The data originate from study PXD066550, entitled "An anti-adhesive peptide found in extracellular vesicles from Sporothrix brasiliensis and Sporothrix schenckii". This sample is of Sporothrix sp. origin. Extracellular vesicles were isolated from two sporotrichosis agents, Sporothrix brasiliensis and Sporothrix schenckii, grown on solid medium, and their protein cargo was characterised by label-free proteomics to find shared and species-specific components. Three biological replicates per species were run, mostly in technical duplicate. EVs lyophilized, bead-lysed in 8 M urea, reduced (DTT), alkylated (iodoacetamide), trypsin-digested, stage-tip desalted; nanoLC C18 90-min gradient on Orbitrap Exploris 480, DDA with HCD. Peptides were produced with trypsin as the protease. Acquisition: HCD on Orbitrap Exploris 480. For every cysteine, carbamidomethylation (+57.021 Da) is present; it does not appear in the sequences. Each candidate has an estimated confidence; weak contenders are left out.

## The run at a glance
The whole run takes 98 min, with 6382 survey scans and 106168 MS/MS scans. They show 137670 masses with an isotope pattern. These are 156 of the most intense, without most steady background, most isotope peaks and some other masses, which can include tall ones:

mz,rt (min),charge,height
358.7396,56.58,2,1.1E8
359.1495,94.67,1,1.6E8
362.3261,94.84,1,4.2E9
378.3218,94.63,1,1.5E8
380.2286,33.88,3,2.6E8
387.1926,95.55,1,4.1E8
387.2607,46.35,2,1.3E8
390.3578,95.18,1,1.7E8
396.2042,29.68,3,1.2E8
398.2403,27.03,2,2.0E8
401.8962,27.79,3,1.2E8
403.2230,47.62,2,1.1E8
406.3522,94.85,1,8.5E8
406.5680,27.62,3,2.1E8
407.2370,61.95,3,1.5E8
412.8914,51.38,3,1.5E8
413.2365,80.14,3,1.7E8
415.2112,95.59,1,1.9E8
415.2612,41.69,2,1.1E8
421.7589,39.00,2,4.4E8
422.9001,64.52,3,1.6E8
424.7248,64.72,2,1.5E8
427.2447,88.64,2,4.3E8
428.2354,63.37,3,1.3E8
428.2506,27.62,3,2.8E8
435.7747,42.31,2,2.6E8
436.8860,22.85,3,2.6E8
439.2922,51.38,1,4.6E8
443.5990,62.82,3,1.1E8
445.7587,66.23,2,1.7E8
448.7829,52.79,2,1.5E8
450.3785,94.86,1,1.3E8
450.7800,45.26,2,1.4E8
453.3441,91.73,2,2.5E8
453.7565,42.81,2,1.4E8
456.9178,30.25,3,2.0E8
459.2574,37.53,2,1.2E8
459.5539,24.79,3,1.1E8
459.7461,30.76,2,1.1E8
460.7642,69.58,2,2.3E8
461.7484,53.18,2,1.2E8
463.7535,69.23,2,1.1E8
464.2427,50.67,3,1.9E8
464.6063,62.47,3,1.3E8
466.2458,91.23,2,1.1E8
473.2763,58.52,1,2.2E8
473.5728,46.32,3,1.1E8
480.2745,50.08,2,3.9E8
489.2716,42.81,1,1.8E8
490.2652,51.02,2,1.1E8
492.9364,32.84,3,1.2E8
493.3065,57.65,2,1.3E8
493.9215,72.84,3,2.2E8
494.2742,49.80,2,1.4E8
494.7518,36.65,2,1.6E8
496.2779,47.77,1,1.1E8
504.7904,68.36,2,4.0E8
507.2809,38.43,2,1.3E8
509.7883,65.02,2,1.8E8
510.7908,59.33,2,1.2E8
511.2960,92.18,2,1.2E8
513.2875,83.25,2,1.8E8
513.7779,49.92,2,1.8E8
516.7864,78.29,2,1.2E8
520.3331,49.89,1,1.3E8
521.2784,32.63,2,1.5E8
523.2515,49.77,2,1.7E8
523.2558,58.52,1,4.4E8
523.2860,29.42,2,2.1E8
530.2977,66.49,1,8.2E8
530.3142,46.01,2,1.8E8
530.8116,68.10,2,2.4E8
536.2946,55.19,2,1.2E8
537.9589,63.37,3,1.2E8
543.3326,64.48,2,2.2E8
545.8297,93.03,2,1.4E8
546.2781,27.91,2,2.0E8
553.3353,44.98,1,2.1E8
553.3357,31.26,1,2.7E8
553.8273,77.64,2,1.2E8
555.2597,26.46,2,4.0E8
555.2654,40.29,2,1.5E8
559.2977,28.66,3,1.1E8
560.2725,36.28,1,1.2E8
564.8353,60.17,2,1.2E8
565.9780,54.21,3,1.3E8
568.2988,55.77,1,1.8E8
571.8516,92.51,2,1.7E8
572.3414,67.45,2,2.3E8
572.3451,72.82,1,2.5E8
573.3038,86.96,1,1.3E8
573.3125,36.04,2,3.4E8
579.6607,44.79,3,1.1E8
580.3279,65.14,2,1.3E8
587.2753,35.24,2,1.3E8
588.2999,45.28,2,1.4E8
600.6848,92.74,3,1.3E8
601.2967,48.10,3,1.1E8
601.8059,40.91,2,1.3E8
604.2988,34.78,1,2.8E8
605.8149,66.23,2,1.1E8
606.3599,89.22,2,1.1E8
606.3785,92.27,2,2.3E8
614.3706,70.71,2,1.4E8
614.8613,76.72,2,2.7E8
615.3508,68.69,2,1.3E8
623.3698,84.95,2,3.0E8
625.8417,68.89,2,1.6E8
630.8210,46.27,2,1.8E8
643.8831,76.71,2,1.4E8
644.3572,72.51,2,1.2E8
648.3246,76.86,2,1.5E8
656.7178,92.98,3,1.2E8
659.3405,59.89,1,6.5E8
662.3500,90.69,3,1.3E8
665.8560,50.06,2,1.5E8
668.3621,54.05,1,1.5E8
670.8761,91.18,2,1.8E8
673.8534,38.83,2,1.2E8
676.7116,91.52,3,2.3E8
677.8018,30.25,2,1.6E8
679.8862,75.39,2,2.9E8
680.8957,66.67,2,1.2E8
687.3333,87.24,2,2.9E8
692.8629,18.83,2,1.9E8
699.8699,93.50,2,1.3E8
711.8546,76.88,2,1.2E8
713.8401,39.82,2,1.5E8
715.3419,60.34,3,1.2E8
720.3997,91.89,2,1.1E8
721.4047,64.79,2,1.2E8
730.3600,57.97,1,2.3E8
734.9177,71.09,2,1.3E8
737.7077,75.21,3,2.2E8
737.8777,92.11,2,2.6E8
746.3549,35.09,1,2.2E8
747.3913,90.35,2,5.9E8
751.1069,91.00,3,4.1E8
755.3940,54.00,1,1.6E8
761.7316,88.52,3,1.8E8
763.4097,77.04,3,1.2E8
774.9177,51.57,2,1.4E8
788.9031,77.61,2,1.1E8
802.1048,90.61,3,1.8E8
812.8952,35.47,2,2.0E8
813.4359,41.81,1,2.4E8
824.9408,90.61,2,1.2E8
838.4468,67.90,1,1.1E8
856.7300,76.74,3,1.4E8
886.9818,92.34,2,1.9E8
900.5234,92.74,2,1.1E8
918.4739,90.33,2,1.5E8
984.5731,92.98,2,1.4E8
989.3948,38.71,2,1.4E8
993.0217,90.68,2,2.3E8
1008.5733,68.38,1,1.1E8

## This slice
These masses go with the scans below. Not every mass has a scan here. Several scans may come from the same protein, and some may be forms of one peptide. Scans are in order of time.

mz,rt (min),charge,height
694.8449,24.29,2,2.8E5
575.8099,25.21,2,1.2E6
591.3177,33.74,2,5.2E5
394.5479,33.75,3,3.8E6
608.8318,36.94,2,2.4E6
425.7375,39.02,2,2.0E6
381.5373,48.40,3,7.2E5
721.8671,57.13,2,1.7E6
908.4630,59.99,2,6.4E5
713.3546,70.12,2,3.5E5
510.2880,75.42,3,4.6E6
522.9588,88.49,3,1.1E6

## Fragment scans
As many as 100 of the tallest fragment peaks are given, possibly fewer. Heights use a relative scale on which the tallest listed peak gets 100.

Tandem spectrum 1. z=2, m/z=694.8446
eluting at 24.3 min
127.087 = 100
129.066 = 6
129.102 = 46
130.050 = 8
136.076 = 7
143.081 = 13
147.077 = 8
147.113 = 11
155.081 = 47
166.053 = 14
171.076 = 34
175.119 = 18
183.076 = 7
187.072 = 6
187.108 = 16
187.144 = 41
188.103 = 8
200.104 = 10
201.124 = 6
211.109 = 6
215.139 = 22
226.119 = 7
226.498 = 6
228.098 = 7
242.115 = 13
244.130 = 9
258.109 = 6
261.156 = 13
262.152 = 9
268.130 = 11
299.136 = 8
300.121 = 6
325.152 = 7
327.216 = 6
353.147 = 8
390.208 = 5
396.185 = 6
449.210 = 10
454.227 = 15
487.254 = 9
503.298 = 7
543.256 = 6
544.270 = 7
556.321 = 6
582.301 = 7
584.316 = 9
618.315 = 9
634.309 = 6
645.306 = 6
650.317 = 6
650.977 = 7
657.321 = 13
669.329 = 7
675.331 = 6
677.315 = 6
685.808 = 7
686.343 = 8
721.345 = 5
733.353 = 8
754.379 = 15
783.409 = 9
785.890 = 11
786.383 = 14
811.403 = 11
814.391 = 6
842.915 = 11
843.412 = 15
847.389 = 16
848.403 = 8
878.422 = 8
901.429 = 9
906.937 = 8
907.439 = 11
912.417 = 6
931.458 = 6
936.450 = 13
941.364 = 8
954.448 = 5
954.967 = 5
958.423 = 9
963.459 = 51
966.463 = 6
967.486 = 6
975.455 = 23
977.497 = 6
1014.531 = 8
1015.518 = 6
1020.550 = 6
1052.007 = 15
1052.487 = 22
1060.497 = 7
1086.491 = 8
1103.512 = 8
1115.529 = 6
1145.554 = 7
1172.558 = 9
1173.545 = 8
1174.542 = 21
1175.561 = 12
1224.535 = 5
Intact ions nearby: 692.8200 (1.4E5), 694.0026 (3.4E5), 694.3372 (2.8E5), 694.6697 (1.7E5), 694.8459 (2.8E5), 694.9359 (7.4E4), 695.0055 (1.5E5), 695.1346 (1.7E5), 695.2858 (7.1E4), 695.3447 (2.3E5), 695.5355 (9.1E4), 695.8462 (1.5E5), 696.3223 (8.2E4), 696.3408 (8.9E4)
Proposed sequence: TLAQQNDDIQSR
Probability correct: 0.99
Protein: Eukaryotic translation initiation factor 3 subunit L (SEUCBS140593_008625, A0ABP0CPK2, Sporothrix eucalyptigena)
Fragment ions: a2 187.144, y8 975.455, b2 215.139, y10 1174.542, y1 175.119, y7 847.389, y2 262.152, y5 618.315, y8-NH3 958.423, y9 1103.512, y6 733.353, y9-NH3 1086.491, y4 503.298, y9-H2O++ 543.256, y3 390.208

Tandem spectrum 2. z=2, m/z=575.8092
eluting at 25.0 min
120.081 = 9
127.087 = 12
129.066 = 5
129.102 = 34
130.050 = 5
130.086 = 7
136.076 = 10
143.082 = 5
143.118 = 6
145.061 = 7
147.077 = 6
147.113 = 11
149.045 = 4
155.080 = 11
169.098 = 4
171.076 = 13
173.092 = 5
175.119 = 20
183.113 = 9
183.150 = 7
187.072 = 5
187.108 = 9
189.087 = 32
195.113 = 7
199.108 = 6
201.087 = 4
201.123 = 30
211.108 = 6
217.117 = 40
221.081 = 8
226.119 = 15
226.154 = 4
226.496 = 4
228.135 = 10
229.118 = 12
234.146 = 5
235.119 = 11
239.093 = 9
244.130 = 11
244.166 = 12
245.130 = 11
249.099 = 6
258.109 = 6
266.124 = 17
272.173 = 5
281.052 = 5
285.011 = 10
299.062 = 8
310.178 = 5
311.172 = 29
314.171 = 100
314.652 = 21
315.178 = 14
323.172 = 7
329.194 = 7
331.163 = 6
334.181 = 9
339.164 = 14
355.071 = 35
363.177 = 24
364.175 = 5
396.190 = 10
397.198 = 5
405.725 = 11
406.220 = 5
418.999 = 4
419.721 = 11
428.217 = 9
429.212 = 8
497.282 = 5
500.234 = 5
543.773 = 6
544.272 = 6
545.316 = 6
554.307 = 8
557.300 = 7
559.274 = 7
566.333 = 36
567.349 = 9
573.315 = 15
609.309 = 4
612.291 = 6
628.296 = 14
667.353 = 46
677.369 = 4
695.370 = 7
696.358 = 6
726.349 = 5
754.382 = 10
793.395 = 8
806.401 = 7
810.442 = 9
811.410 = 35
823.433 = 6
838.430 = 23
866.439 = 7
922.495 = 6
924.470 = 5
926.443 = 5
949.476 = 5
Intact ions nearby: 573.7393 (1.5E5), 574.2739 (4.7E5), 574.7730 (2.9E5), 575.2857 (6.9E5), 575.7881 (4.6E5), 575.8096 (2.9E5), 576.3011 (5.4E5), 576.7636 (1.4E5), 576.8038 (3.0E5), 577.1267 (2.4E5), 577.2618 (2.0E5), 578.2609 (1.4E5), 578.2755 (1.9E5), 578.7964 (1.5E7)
Proposed sequence: EVVQEPPQPK
Probability correct: 0.90
Protein: Bromo domain-containing protein (SEUCBS140593_010236, A0ABP0D0N9, Sporothrix eucalyptigena)
Fragment ions: y5 566.333, y1-H2O 129.102, a2 201.123, y2 244.166, b2 229.118, y1 147.113, y6 695.370, y1-NH3 130.086, y7-NH3 806.401, y8 922.495, b2-H2O 211.108, y7 823.433, b3-H2O 310.178, y6-H2O 677.369, y2-H2O 226.154

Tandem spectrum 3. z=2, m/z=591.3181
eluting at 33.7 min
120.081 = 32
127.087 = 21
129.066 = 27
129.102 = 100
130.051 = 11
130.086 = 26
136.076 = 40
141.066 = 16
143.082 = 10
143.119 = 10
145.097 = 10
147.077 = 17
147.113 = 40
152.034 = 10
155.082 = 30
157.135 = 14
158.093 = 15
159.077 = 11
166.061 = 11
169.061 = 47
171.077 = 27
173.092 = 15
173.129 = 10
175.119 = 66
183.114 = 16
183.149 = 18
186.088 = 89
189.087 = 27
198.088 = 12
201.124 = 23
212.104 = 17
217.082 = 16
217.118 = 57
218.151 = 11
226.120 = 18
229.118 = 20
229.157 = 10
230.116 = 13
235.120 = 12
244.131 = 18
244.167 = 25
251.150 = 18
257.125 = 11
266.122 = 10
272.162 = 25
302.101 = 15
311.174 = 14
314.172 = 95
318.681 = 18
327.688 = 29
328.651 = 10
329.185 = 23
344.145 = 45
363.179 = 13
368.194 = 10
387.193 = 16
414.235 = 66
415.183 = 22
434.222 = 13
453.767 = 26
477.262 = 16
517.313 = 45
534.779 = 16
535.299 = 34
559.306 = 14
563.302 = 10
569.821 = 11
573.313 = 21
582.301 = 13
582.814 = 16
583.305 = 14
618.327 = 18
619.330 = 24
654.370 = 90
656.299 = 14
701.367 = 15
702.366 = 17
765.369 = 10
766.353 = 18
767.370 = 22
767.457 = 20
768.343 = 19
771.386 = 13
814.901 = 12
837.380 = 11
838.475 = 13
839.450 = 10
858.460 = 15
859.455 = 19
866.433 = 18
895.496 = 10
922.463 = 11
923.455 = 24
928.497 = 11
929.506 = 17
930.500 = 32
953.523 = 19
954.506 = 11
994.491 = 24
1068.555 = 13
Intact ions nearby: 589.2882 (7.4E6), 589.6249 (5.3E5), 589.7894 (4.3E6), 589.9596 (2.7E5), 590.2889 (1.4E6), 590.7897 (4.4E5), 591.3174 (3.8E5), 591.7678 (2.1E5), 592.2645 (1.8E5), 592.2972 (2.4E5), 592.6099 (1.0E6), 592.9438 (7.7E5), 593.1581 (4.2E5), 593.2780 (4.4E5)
Proposed sequence: LDDAIHTQIR
Probability correct: 0.99
Protein: Eukaryotic translation initiation factor 3 subunit L (SEUCBS140593_008625, A0ABP0CPK2, Sporothrix eucalyptigena)
Fragment ions: y5 654.370, y1 175.119, y4 517.313, b3 344.145, y5++ 327.688, a2 201.124, b4 415.183, b2 229.118, y6 767.457, y8 953.523, y5-H2O++ 318.681, y9++ 534.779, y8++ 477.262, p-NH3++ 582.814, internal DDA 302.101, y1-NH3 158.093, y9 1068.555, y7 838.475, p-H2O++ 582.301

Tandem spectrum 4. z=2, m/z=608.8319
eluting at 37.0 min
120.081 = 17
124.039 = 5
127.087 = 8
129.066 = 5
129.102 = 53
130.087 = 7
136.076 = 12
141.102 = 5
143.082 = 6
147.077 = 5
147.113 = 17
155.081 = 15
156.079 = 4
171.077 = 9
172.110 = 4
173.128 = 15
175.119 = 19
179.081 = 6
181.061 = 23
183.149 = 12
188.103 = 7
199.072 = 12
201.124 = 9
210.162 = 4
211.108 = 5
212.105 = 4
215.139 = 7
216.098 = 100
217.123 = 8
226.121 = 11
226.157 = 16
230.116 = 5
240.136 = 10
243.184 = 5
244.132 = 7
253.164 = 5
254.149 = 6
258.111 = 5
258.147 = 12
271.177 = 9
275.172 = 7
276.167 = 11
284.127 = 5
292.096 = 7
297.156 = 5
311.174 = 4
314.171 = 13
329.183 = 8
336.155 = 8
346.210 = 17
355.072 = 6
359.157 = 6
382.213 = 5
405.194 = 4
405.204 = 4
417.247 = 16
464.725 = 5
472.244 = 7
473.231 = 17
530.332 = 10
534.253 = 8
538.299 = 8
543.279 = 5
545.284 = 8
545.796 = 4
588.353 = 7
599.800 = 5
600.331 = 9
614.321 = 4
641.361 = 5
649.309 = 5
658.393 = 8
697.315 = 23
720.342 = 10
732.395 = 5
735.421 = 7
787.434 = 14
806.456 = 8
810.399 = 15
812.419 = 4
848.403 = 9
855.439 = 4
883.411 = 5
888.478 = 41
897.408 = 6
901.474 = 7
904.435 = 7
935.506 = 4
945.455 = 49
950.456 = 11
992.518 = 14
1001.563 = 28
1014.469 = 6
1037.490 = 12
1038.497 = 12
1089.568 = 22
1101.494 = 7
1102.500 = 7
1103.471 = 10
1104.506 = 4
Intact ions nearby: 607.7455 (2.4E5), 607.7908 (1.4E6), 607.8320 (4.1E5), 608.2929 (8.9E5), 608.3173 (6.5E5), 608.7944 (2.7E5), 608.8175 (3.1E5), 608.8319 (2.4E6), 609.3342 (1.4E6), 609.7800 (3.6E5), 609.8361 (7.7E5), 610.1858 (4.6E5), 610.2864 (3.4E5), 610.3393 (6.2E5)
Proposed sequence: SQITEQLAAQK
Probability correct: 0.99
Protein: Eukaryotic translation initiation factor 3 subunit L (SEUCBS140593_008625, A0ABP0CPK2, Sporothrix eucalyptigena)
Fragment ions: b2 216.098, y1-H2O 129.102, y8 888.478, y9 1001.563, y3 346.210, y1 147.113, y4 417.247, y7 787.434, y2-NH3 258.147, b2-NH3 199.072, y5 530.332, b3 329.183, y6 658.393, y2 275.172, y1-NH3 130.087, a2 188.103, internal QITE 472.244, internal TEQ 359.157, y6-NH3 641.361, b3-H2O 311.174

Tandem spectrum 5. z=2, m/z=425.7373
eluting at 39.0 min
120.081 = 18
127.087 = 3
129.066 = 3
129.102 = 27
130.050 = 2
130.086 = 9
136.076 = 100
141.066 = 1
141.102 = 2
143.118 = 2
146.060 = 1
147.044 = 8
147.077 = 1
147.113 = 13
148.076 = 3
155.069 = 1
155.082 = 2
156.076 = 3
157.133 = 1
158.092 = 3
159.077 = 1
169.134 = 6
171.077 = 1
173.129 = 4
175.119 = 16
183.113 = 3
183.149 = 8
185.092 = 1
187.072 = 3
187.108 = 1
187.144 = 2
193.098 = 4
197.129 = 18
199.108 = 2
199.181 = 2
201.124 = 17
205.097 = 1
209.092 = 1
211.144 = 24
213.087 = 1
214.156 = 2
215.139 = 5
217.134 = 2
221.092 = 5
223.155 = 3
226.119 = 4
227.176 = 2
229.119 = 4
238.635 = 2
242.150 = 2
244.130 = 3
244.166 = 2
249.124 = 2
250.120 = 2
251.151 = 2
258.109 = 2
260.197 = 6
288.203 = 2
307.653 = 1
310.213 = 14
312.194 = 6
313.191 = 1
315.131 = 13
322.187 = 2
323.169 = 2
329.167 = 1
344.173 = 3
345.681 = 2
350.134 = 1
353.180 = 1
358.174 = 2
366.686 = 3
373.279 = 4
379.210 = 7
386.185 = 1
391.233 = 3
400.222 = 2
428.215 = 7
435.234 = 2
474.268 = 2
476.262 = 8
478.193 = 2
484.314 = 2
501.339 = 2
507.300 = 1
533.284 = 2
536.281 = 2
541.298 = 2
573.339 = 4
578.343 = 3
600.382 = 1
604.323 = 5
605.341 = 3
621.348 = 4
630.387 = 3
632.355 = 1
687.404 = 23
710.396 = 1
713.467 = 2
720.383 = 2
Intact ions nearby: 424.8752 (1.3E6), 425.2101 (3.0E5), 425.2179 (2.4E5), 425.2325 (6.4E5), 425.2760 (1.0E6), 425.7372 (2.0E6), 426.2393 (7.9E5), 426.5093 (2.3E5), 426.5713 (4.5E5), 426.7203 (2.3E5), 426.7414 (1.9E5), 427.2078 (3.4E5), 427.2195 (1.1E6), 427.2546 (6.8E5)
Proposed sequence: YGEQLLK
Probability correct: 0.99
Protein: Eukaryotic translation initiation factor 3 subunit L (SEUCBS140593_008625, A0ABP0CPK2, Sporothrix eucalyptigena)
Fragment ions: Y immonium 136.076, y1-H2O 129.102, y6 687.404, y1 147.113, internal GEQ 315.131, y1-NH3 130.086, internal GEQL 428.215, y2 260.197, b2 221.092, a2 193.098, y3 373.279, y5 630.387, y4-NH3 484.314, y4 501.339, b4 478.193, b3 350.134

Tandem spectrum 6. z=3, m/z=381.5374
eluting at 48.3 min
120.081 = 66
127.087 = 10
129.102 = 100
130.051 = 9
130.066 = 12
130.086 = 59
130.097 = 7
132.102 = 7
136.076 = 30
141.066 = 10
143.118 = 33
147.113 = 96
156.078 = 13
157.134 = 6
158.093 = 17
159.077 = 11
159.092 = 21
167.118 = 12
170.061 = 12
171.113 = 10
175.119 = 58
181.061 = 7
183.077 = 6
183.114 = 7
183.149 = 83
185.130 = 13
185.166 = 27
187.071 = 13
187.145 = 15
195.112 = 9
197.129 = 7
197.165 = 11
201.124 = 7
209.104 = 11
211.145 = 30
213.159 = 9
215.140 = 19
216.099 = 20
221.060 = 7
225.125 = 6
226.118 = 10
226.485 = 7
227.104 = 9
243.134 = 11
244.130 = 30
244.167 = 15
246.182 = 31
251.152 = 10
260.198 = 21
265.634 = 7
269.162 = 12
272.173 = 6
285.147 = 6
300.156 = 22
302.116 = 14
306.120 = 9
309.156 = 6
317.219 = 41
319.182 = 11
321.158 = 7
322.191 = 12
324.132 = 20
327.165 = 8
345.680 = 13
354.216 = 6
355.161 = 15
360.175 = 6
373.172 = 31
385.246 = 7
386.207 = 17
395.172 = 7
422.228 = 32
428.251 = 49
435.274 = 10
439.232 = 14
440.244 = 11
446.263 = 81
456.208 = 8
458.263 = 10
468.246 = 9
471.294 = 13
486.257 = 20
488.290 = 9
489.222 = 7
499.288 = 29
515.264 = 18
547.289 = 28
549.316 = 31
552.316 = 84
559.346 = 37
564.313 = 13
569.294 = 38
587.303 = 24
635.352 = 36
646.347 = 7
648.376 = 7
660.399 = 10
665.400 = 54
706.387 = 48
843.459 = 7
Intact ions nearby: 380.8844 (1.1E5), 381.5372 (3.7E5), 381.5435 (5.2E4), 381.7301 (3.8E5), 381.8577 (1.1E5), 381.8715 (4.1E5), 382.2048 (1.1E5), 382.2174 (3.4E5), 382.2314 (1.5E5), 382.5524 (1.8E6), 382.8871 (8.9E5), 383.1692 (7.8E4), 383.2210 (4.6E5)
Proposed sequence: LGEHAAELFR
Probability correct: 0.99
Protein: Uncharacterized protein (SEUCBS140593_002850, A0ABP0B9X6, Sporothrix eucalyptigena)
Fragment ions: F immonium 120.081, y1 175.119, y6 706.387, y5 635.352, a2 143.118, y7++ 422.228, y4-NH3 547.289, b3 300.156, y9++ 515.264, y1-NH3 158.093, y4 564.313, y2 322.191, y3 435.274, b2 171.113, y7 843.459

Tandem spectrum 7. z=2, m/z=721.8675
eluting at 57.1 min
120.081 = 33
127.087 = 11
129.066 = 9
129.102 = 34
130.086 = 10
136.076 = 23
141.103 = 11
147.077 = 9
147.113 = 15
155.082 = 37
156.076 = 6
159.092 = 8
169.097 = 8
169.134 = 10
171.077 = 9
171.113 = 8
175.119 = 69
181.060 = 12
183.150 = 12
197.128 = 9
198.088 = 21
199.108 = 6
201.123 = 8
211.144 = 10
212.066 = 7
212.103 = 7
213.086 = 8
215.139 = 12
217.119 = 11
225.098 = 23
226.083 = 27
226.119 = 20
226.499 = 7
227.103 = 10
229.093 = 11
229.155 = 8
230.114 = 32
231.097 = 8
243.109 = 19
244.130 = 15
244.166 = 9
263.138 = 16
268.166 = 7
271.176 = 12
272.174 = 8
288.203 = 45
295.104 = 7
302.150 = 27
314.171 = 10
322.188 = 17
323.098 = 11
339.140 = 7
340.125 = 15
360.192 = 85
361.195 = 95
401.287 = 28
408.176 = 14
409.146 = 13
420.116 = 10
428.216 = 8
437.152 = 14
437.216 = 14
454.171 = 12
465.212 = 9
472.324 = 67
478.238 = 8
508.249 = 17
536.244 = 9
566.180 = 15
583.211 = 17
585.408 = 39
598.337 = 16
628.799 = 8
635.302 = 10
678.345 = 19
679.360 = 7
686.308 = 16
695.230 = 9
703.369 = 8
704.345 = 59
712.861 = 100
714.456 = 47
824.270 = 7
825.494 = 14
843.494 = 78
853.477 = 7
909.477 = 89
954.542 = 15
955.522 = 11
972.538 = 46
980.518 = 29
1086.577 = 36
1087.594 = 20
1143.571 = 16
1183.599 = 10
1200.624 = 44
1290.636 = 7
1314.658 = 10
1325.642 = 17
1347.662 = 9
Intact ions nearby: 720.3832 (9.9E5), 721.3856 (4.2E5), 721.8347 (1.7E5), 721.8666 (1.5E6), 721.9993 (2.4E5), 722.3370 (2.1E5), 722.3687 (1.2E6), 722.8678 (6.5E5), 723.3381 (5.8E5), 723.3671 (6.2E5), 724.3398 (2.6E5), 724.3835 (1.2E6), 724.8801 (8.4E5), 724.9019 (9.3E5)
Proposed sequence: QNNNEEEIAILR
Probability correct: 0.99
Protein: Eukaryotic translation initiation factor 3 subunit L (SEUCBS140593_008625, A0ABP0CPK2, Sporothrix eucalyptigena)
Fragment ions: p-H2O++ 712.861, y7 843.494, y1 175.119, y4 472.324, y6 714.456, y8 972.538, y2 288.203, y10 1200.624, y5 585.408, y9 1086.577, y3 401.287, b2-NH3 226.083, b2-H2O 225.098, b2 243.109, b5-NH3 583.211, b3-NH3 340.125, y2-NH3 271.176, b4-NH3 454.171, y10-NH3 1183.599, internal EIA 314.171, y11 1314.658, b3-H2O 339.140

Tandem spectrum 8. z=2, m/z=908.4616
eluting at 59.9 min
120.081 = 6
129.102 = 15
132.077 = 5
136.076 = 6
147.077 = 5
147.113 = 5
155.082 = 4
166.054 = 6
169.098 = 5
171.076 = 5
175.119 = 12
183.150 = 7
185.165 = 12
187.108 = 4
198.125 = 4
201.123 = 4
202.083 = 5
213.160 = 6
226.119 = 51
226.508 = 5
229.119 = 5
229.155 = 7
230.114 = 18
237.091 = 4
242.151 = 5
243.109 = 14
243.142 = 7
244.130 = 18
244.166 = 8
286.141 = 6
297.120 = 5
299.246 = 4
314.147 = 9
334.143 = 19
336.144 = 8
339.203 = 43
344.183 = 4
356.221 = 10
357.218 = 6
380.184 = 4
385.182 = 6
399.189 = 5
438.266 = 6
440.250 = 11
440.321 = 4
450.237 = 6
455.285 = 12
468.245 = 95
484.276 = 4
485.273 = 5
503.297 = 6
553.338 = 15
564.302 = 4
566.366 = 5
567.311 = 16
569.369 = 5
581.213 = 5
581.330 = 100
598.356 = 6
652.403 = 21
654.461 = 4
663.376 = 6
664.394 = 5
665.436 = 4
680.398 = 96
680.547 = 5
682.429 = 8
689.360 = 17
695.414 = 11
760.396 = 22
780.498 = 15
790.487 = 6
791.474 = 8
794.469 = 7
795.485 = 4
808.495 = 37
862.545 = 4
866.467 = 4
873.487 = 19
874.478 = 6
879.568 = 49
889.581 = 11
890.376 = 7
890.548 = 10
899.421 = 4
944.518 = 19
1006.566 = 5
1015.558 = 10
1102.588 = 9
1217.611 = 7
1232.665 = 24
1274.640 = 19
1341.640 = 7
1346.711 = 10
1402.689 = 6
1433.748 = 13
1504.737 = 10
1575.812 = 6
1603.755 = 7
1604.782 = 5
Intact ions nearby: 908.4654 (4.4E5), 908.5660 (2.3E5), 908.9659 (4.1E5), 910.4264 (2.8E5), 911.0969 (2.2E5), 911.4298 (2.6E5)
Proposed sequence: VLGGSQGDSAALAGELQSR
Probability correct: 0.90
Protein: Uncharacterized protein (SEUCBS140593_000512, A0ABP0AQF1, Sporothrix eucalyptigena)
Fragment ions: y7 760.396, y8 873.487, y13 1274.640, y9 944.518, y6 689.360, y1 175.119, a2 185.165, y10 1015.558, y11 1102.588, y17 1603.755, y12 1217.611, b2 213.160, y14 1402.689, y4 503.297

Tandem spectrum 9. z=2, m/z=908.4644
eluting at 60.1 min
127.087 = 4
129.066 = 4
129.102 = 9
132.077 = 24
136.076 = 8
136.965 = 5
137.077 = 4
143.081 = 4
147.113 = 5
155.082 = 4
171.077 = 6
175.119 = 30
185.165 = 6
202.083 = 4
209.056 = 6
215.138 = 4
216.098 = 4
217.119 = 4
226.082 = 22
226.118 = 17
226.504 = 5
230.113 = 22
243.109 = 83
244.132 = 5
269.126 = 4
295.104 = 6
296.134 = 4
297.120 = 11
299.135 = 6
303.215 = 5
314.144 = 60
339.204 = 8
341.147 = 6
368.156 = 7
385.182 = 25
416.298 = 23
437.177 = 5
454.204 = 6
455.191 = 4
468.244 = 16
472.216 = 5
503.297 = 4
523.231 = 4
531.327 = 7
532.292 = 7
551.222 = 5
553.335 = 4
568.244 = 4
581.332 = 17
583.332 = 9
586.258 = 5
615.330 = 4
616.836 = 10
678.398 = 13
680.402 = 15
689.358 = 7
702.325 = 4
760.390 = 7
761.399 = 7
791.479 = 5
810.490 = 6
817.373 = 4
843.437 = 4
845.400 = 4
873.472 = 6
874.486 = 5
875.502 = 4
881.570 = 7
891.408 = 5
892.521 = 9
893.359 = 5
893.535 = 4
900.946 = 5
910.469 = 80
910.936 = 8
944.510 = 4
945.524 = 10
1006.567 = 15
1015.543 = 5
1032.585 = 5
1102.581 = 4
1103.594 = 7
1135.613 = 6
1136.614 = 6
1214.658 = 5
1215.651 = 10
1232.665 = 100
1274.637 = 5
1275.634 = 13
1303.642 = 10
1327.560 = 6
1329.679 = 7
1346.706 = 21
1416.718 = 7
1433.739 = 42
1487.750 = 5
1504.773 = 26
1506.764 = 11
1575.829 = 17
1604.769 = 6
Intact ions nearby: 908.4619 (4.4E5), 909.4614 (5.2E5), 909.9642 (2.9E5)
Same precursor as scan 8 and at about the same time. The peaks in common include that scan's y4, y6, y7, y8, y9, y10, y11 and y13.
Proposed sequence: VLGGSQGDSAALAGELQSR
Probability correct: 0.90
Protein: Uncharacterized protein (SEUCBS140593_000512, A0ABP0AQF1, Sporothrix eucalyptigena)
Fragment ions: y1 175.119, y6 689.358, y7 760.390, a2 185.165, y8 873.472, y10 1015.543, y13 1274.637, y4 503.297, y9 944.510, y11 1102.581

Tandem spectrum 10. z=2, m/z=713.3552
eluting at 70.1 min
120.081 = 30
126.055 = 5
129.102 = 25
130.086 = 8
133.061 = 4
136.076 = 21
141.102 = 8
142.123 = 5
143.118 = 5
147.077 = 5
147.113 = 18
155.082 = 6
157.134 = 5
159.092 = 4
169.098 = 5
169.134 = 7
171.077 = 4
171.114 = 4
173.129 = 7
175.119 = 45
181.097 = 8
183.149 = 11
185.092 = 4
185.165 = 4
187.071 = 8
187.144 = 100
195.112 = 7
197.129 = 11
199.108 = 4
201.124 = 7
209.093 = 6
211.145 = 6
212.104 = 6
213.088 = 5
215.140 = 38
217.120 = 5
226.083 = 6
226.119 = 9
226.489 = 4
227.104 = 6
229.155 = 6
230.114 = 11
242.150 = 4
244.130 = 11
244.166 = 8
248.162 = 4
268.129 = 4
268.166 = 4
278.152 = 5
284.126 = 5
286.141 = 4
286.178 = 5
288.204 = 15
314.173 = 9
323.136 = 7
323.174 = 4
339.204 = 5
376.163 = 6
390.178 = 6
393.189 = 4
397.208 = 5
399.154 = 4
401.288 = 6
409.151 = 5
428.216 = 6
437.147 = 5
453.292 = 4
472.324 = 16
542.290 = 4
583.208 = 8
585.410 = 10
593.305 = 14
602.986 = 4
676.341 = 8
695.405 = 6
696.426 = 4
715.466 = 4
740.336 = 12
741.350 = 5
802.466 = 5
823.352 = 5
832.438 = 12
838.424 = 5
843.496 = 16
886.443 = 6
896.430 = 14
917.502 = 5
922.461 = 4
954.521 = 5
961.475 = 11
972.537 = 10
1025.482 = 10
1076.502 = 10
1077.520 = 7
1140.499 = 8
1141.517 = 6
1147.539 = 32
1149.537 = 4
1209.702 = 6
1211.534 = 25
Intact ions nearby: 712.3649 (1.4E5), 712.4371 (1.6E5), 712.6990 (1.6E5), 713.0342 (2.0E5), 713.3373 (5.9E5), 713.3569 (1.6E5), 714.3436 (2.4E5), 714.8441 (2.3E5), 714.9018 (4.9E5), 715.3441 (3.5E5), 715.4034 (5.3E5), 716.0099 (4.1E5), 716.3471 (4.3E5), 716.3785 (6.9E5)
Against scan 7, this peptide measures about 17.02 Da lighter. Shared peaks include scan 7's y1, y2, y3, y4, y5, y7 and y8. Moved by the same mass: that scan's b2 to 226.083.
Proposed sequence: (pyro)-QNNNEEEIAILR
Probability correct: 0.99
Protein: Eukaryotic translation initiation factor 3 subunit L (SEUCBS140593_008625, A0ABP0CPK2, Sporothrix eucalyptigena)
Fragment ions: y1 175.119, y7 843.496, y4 472.324, y2 288.204, y8 972.537, y5 585.410, b5 583.208, y3 401.288, b2 226.083, y8-H2O 954.521, b4-NH3 437.147

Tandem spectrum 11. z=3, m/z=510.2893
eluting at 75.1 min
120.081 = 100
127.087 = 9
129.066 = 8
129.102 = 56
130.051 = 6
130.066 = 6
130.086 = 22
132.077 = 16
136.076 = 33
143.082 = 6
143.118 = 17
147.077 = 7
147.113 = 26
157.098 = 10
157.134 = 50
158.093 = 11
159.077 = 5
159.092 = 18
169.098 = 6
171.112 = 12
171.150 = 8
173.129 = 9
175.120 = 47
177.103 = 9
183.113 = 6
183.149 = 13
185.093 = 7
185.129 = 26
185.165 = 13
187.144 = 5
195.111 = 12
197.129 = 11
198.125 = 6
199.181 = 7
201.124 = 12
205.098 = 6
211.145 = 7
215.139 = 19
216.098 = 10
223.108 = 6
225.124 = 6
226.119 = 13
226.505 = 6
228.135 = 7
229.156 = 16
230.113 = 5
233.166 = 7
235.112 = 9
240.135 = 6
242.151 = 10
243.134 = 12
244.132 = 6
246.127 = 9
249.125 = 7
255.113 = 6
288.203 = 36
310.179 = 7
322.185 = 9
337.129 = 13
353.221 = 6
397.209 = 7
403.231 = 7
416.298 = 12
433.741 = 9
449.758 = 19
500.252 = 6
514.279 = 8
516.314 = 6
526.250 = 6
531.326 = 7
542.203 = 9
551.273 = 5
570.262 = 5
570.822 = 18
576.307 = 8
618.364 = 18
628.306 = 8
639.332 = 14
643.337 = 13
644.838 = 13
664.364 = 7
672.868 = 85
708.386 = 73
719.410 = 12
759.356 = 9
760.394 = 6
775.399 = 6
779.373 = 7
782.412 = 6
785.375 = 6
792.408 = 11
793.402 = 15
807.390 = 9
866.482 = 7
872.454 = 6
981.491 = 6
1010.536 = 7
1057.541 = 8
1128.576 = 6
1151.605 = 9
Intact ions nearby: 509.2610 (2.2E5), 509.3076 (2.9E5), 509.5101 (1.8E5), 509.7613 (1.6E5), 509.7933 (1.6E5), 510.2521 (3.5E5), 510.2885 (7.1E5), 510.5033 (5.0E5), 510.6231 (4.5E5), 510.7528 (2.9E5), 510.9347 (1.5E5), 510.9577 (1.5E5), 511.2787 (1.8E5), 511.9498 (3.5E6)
Proposed sequence: LAGFLEVRPEELR
Probability correct: 0.99
Protein: Eukaryotic translation initiation factor 3 subunit L (SEUCBS140593_008625, A0ABP0CPK2, Sporothrix eucalyptigena)
Fragment ions: F immonium 120.081, y11++ 672.868, y12++ 708.386, a2 157.134, y1 175.120, y2 288.203, b2 185.129, y7++ 449.758, y9++ 570.822, y5 643.337, y1-NH3 158.093, b3 242.151, y8++ 514.279, y8-NH3 1010.536, y6-NH3 782.412
Likely also present: NCLTNFHGLDFTSDKLR/4 at m/z 510.25, with y3 416.298, y4 531.326, y6 719.410, y10 1151.605

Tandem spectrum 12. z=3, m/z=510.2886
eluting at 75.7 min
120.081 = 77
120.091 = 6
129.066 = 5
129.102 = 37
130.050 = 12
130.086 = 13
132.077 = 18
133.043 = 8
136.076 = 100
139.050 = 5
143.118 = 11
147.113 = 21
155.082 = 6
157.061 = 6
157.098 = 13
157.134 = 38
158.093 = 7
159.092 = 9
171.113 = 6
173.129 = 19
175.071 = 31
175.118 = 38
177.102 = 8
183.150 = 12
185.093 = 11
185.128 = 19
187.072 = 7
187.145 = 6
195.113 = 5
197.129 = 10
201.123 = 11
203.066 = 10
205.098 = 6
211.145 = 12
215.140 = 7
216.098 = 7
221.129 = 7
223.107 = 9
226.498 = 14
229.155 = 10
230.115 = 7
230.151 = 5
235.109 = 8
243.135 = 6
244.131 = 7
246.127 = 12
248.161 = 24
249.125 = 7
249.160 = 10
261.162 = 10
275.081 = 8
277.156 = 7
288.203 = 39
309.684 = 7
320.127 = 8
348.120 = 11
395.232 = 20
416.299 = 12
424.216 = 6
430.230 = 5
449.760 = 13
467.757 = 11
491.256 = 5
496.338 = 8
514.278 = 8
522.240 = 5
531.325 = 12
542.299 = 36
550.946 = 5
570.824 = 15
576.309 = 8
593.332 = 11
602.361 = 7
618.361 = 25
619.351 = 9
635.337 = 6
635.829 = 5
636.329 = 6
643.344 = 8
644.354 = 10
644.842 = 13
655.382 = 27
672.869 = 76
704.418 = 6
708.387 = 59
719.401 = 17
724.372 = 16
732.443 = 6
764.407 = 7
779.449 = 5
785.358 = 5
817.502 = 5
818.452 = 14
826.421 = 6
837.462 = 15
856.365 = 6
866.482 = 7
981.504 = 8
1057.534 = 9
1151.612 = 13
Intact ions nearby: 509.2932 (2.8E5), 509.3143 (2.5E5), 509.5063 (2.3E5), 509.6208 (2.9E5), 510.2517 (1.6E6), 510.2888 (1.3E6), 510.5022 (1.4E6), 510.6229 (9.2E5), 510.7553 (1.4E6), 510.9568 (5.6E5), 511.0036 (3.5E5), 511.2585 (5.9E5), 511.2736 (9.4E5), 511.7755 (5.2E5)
The same precursor as scan 11. The peaks in common include scan 11's y1, y2, y5, y7++, y8++, y9++, y11++ and y12++.
Proposed sequence: LAGFLEVRPEELR
Probability correct: 0.99
Protein: Eukaryotic translation initiation factor 3 subunit L (SEUCBS140593_008625, A0ABP0CPK2, Sporothrix eucalyptigena)
Fragment ions: F immonium 120.081, y11++ 672.869, y12++ 708.387, y2 288.203, y1 175.118, a2 157.134, b2 185.128, y9++ 570.824, y7++ 449.760, y10++ 644.354, y5 643.344, y8++ 514.278, y1-NH3 158.093
Likely also present: NCLTNFHGLDFTSDKLR/4 at m/z 510.25, with b2 275.081, y3 416.299, y4 531.325, y5 618.361, y6 719.401, y8 981.504, y10 1151.612

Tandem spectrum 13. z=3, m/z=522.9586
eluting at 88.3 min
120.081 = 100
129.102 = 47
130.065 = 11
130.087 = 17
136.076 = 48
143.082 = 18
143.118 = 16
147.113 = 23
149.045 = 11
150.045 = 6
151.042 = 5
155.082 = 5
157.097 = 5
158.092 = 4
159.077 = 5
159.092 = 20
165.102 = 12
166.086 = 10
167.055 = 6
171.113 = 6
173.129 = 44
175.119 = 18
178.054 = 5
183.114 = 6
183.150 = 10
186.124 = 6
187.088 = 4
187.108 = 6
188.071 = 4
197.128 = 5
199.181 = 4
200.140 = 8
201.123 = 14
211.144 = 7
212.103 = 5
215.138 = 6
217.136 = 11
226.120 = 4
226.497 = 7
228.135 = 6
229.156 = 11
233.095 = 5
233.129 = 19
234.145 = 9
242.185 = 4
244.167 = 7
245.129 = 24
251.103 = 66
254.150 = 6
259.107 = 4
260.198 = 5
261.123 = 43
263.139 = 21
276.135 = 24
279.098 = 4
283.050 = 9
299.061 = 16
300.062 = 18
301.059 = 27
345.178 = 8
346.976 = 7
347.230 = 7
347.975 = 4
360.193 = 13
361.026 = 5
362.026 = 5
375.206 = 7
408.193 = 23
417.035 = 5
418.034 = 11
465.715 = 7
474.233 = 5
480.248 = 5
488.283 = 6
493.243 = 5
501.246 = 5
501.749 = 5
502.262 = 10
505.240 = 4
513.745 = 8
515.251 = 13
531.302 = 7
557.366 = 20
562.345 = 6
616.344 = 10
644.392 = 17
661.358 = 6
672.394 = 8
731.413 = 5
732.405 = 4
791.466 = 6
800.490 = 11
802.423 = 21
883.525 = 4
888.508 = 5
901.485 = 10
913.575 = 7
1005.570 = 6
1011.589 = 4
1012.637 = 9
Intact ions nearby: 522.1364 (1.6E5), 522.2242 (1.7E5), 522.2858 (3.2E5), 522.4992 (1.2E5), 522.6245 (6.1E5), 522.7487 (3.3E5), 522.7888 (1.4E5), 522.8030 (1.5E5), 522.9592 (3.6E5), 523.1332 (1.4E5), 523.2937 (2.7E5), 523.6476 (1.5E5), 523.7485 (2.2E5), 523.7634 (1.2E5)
Proposed sequence: DYFQVIKDPLSIK at M+1
Probability correct: 0.99
Protein: Bromo domain-containing protein (SEUCBS140593_010236, A0ABP0D0N9, Sporothrix eucalyptigena)
Fragment ions: F immonium 120.081, a2 251.103, Y immonium 136.076, y1-H2O 129.102, y1 147.113, y5 557.366, y11++ 644.392, y1-NH3 130.087, y7 800.490, y9 1012.637, y6 672.394, internal FQV 375.206, y8 913.575, y3 347.230, y10-NH3++ 562.345, y2 260.198, b2 279.098, y2-H2O 242.185

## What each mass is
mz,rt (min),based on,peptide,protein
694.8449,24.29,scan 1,TLAQQNDDIQSR,Eukaryotic translation initiation factor 3 subunit L (A0ABP0CPK2)
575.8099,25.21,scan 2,EVVQEPPQPK,Bromo domain-containing protein (A0ABP0D0N9)
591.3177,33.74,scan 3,LDDAIHTQIR,Eukaryotic translation initiation factor 3 subunit L (A0ABP0CPK2)
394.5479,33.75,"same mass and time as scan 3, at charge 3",LDDAIHTQIR,Eukaryotic translation initiation factor 3 subunit L (A0ABP0CPK2)
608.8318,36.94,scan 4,SQITEQLAAQK,Eukaryotic translation initiation factor 3 subunit L (A0ABP0CPK2)
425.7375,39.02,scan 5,YGEQLLK,Eukaryotic translation initiation factor 3 subunit L (A0ABP0CPK2)
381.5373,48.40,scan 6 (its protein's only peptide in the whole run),LGEHAAELFR,Uncharacterized protein (A0ABP0B9X6) (rests on one peptide)
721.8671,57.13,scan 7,QNNNEEEIAILR,Eukaryotic translation initiation factor 3 subunit L (A0ABP0CPK2)
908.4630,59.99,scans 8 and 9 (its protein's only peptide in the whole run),VLGGSQGDSAALAGELQSR,Uncharacterized protein (A0ABP0AQF1) (rests on one peptide)
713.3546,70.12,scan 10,(pyro)-QNNNEEEIAILR,Eukaryotic translation initiation factor 3 subunit L (A0ABP0CPK2)
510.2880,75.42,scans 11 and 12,LAGFLEVRPEELR,Eukaryotic translation initiation factor 3 subunit L (A0ABP0CPK2)
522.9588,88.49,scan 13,DYFQVIKDPLSIK at M+1,Bromo domain-containing protein (A0ABP0D0N9)

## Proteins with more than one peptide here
- Scans 1, 3, 4, 5, 7, 10, 11 and 12: 6 peptides of Eukaryotic translation initiation factor 3 subunit L (SEUCBS140593_008625, A0ABP0CPK2, Sporothrix eucalyptigena). These scans cover residues 50-61, 133-144, 166-176, 308-317, 320-326 and 402-414 of its 478 residues.
- Scans 2 and 13: 2 peptides of Bromo domain-containing protein (SEUCBS140593_010236, A0ABP0D0N9, Sporothrix eucalyptigena). These scans cover residues 297-309 and 377-386 of its 682 residues.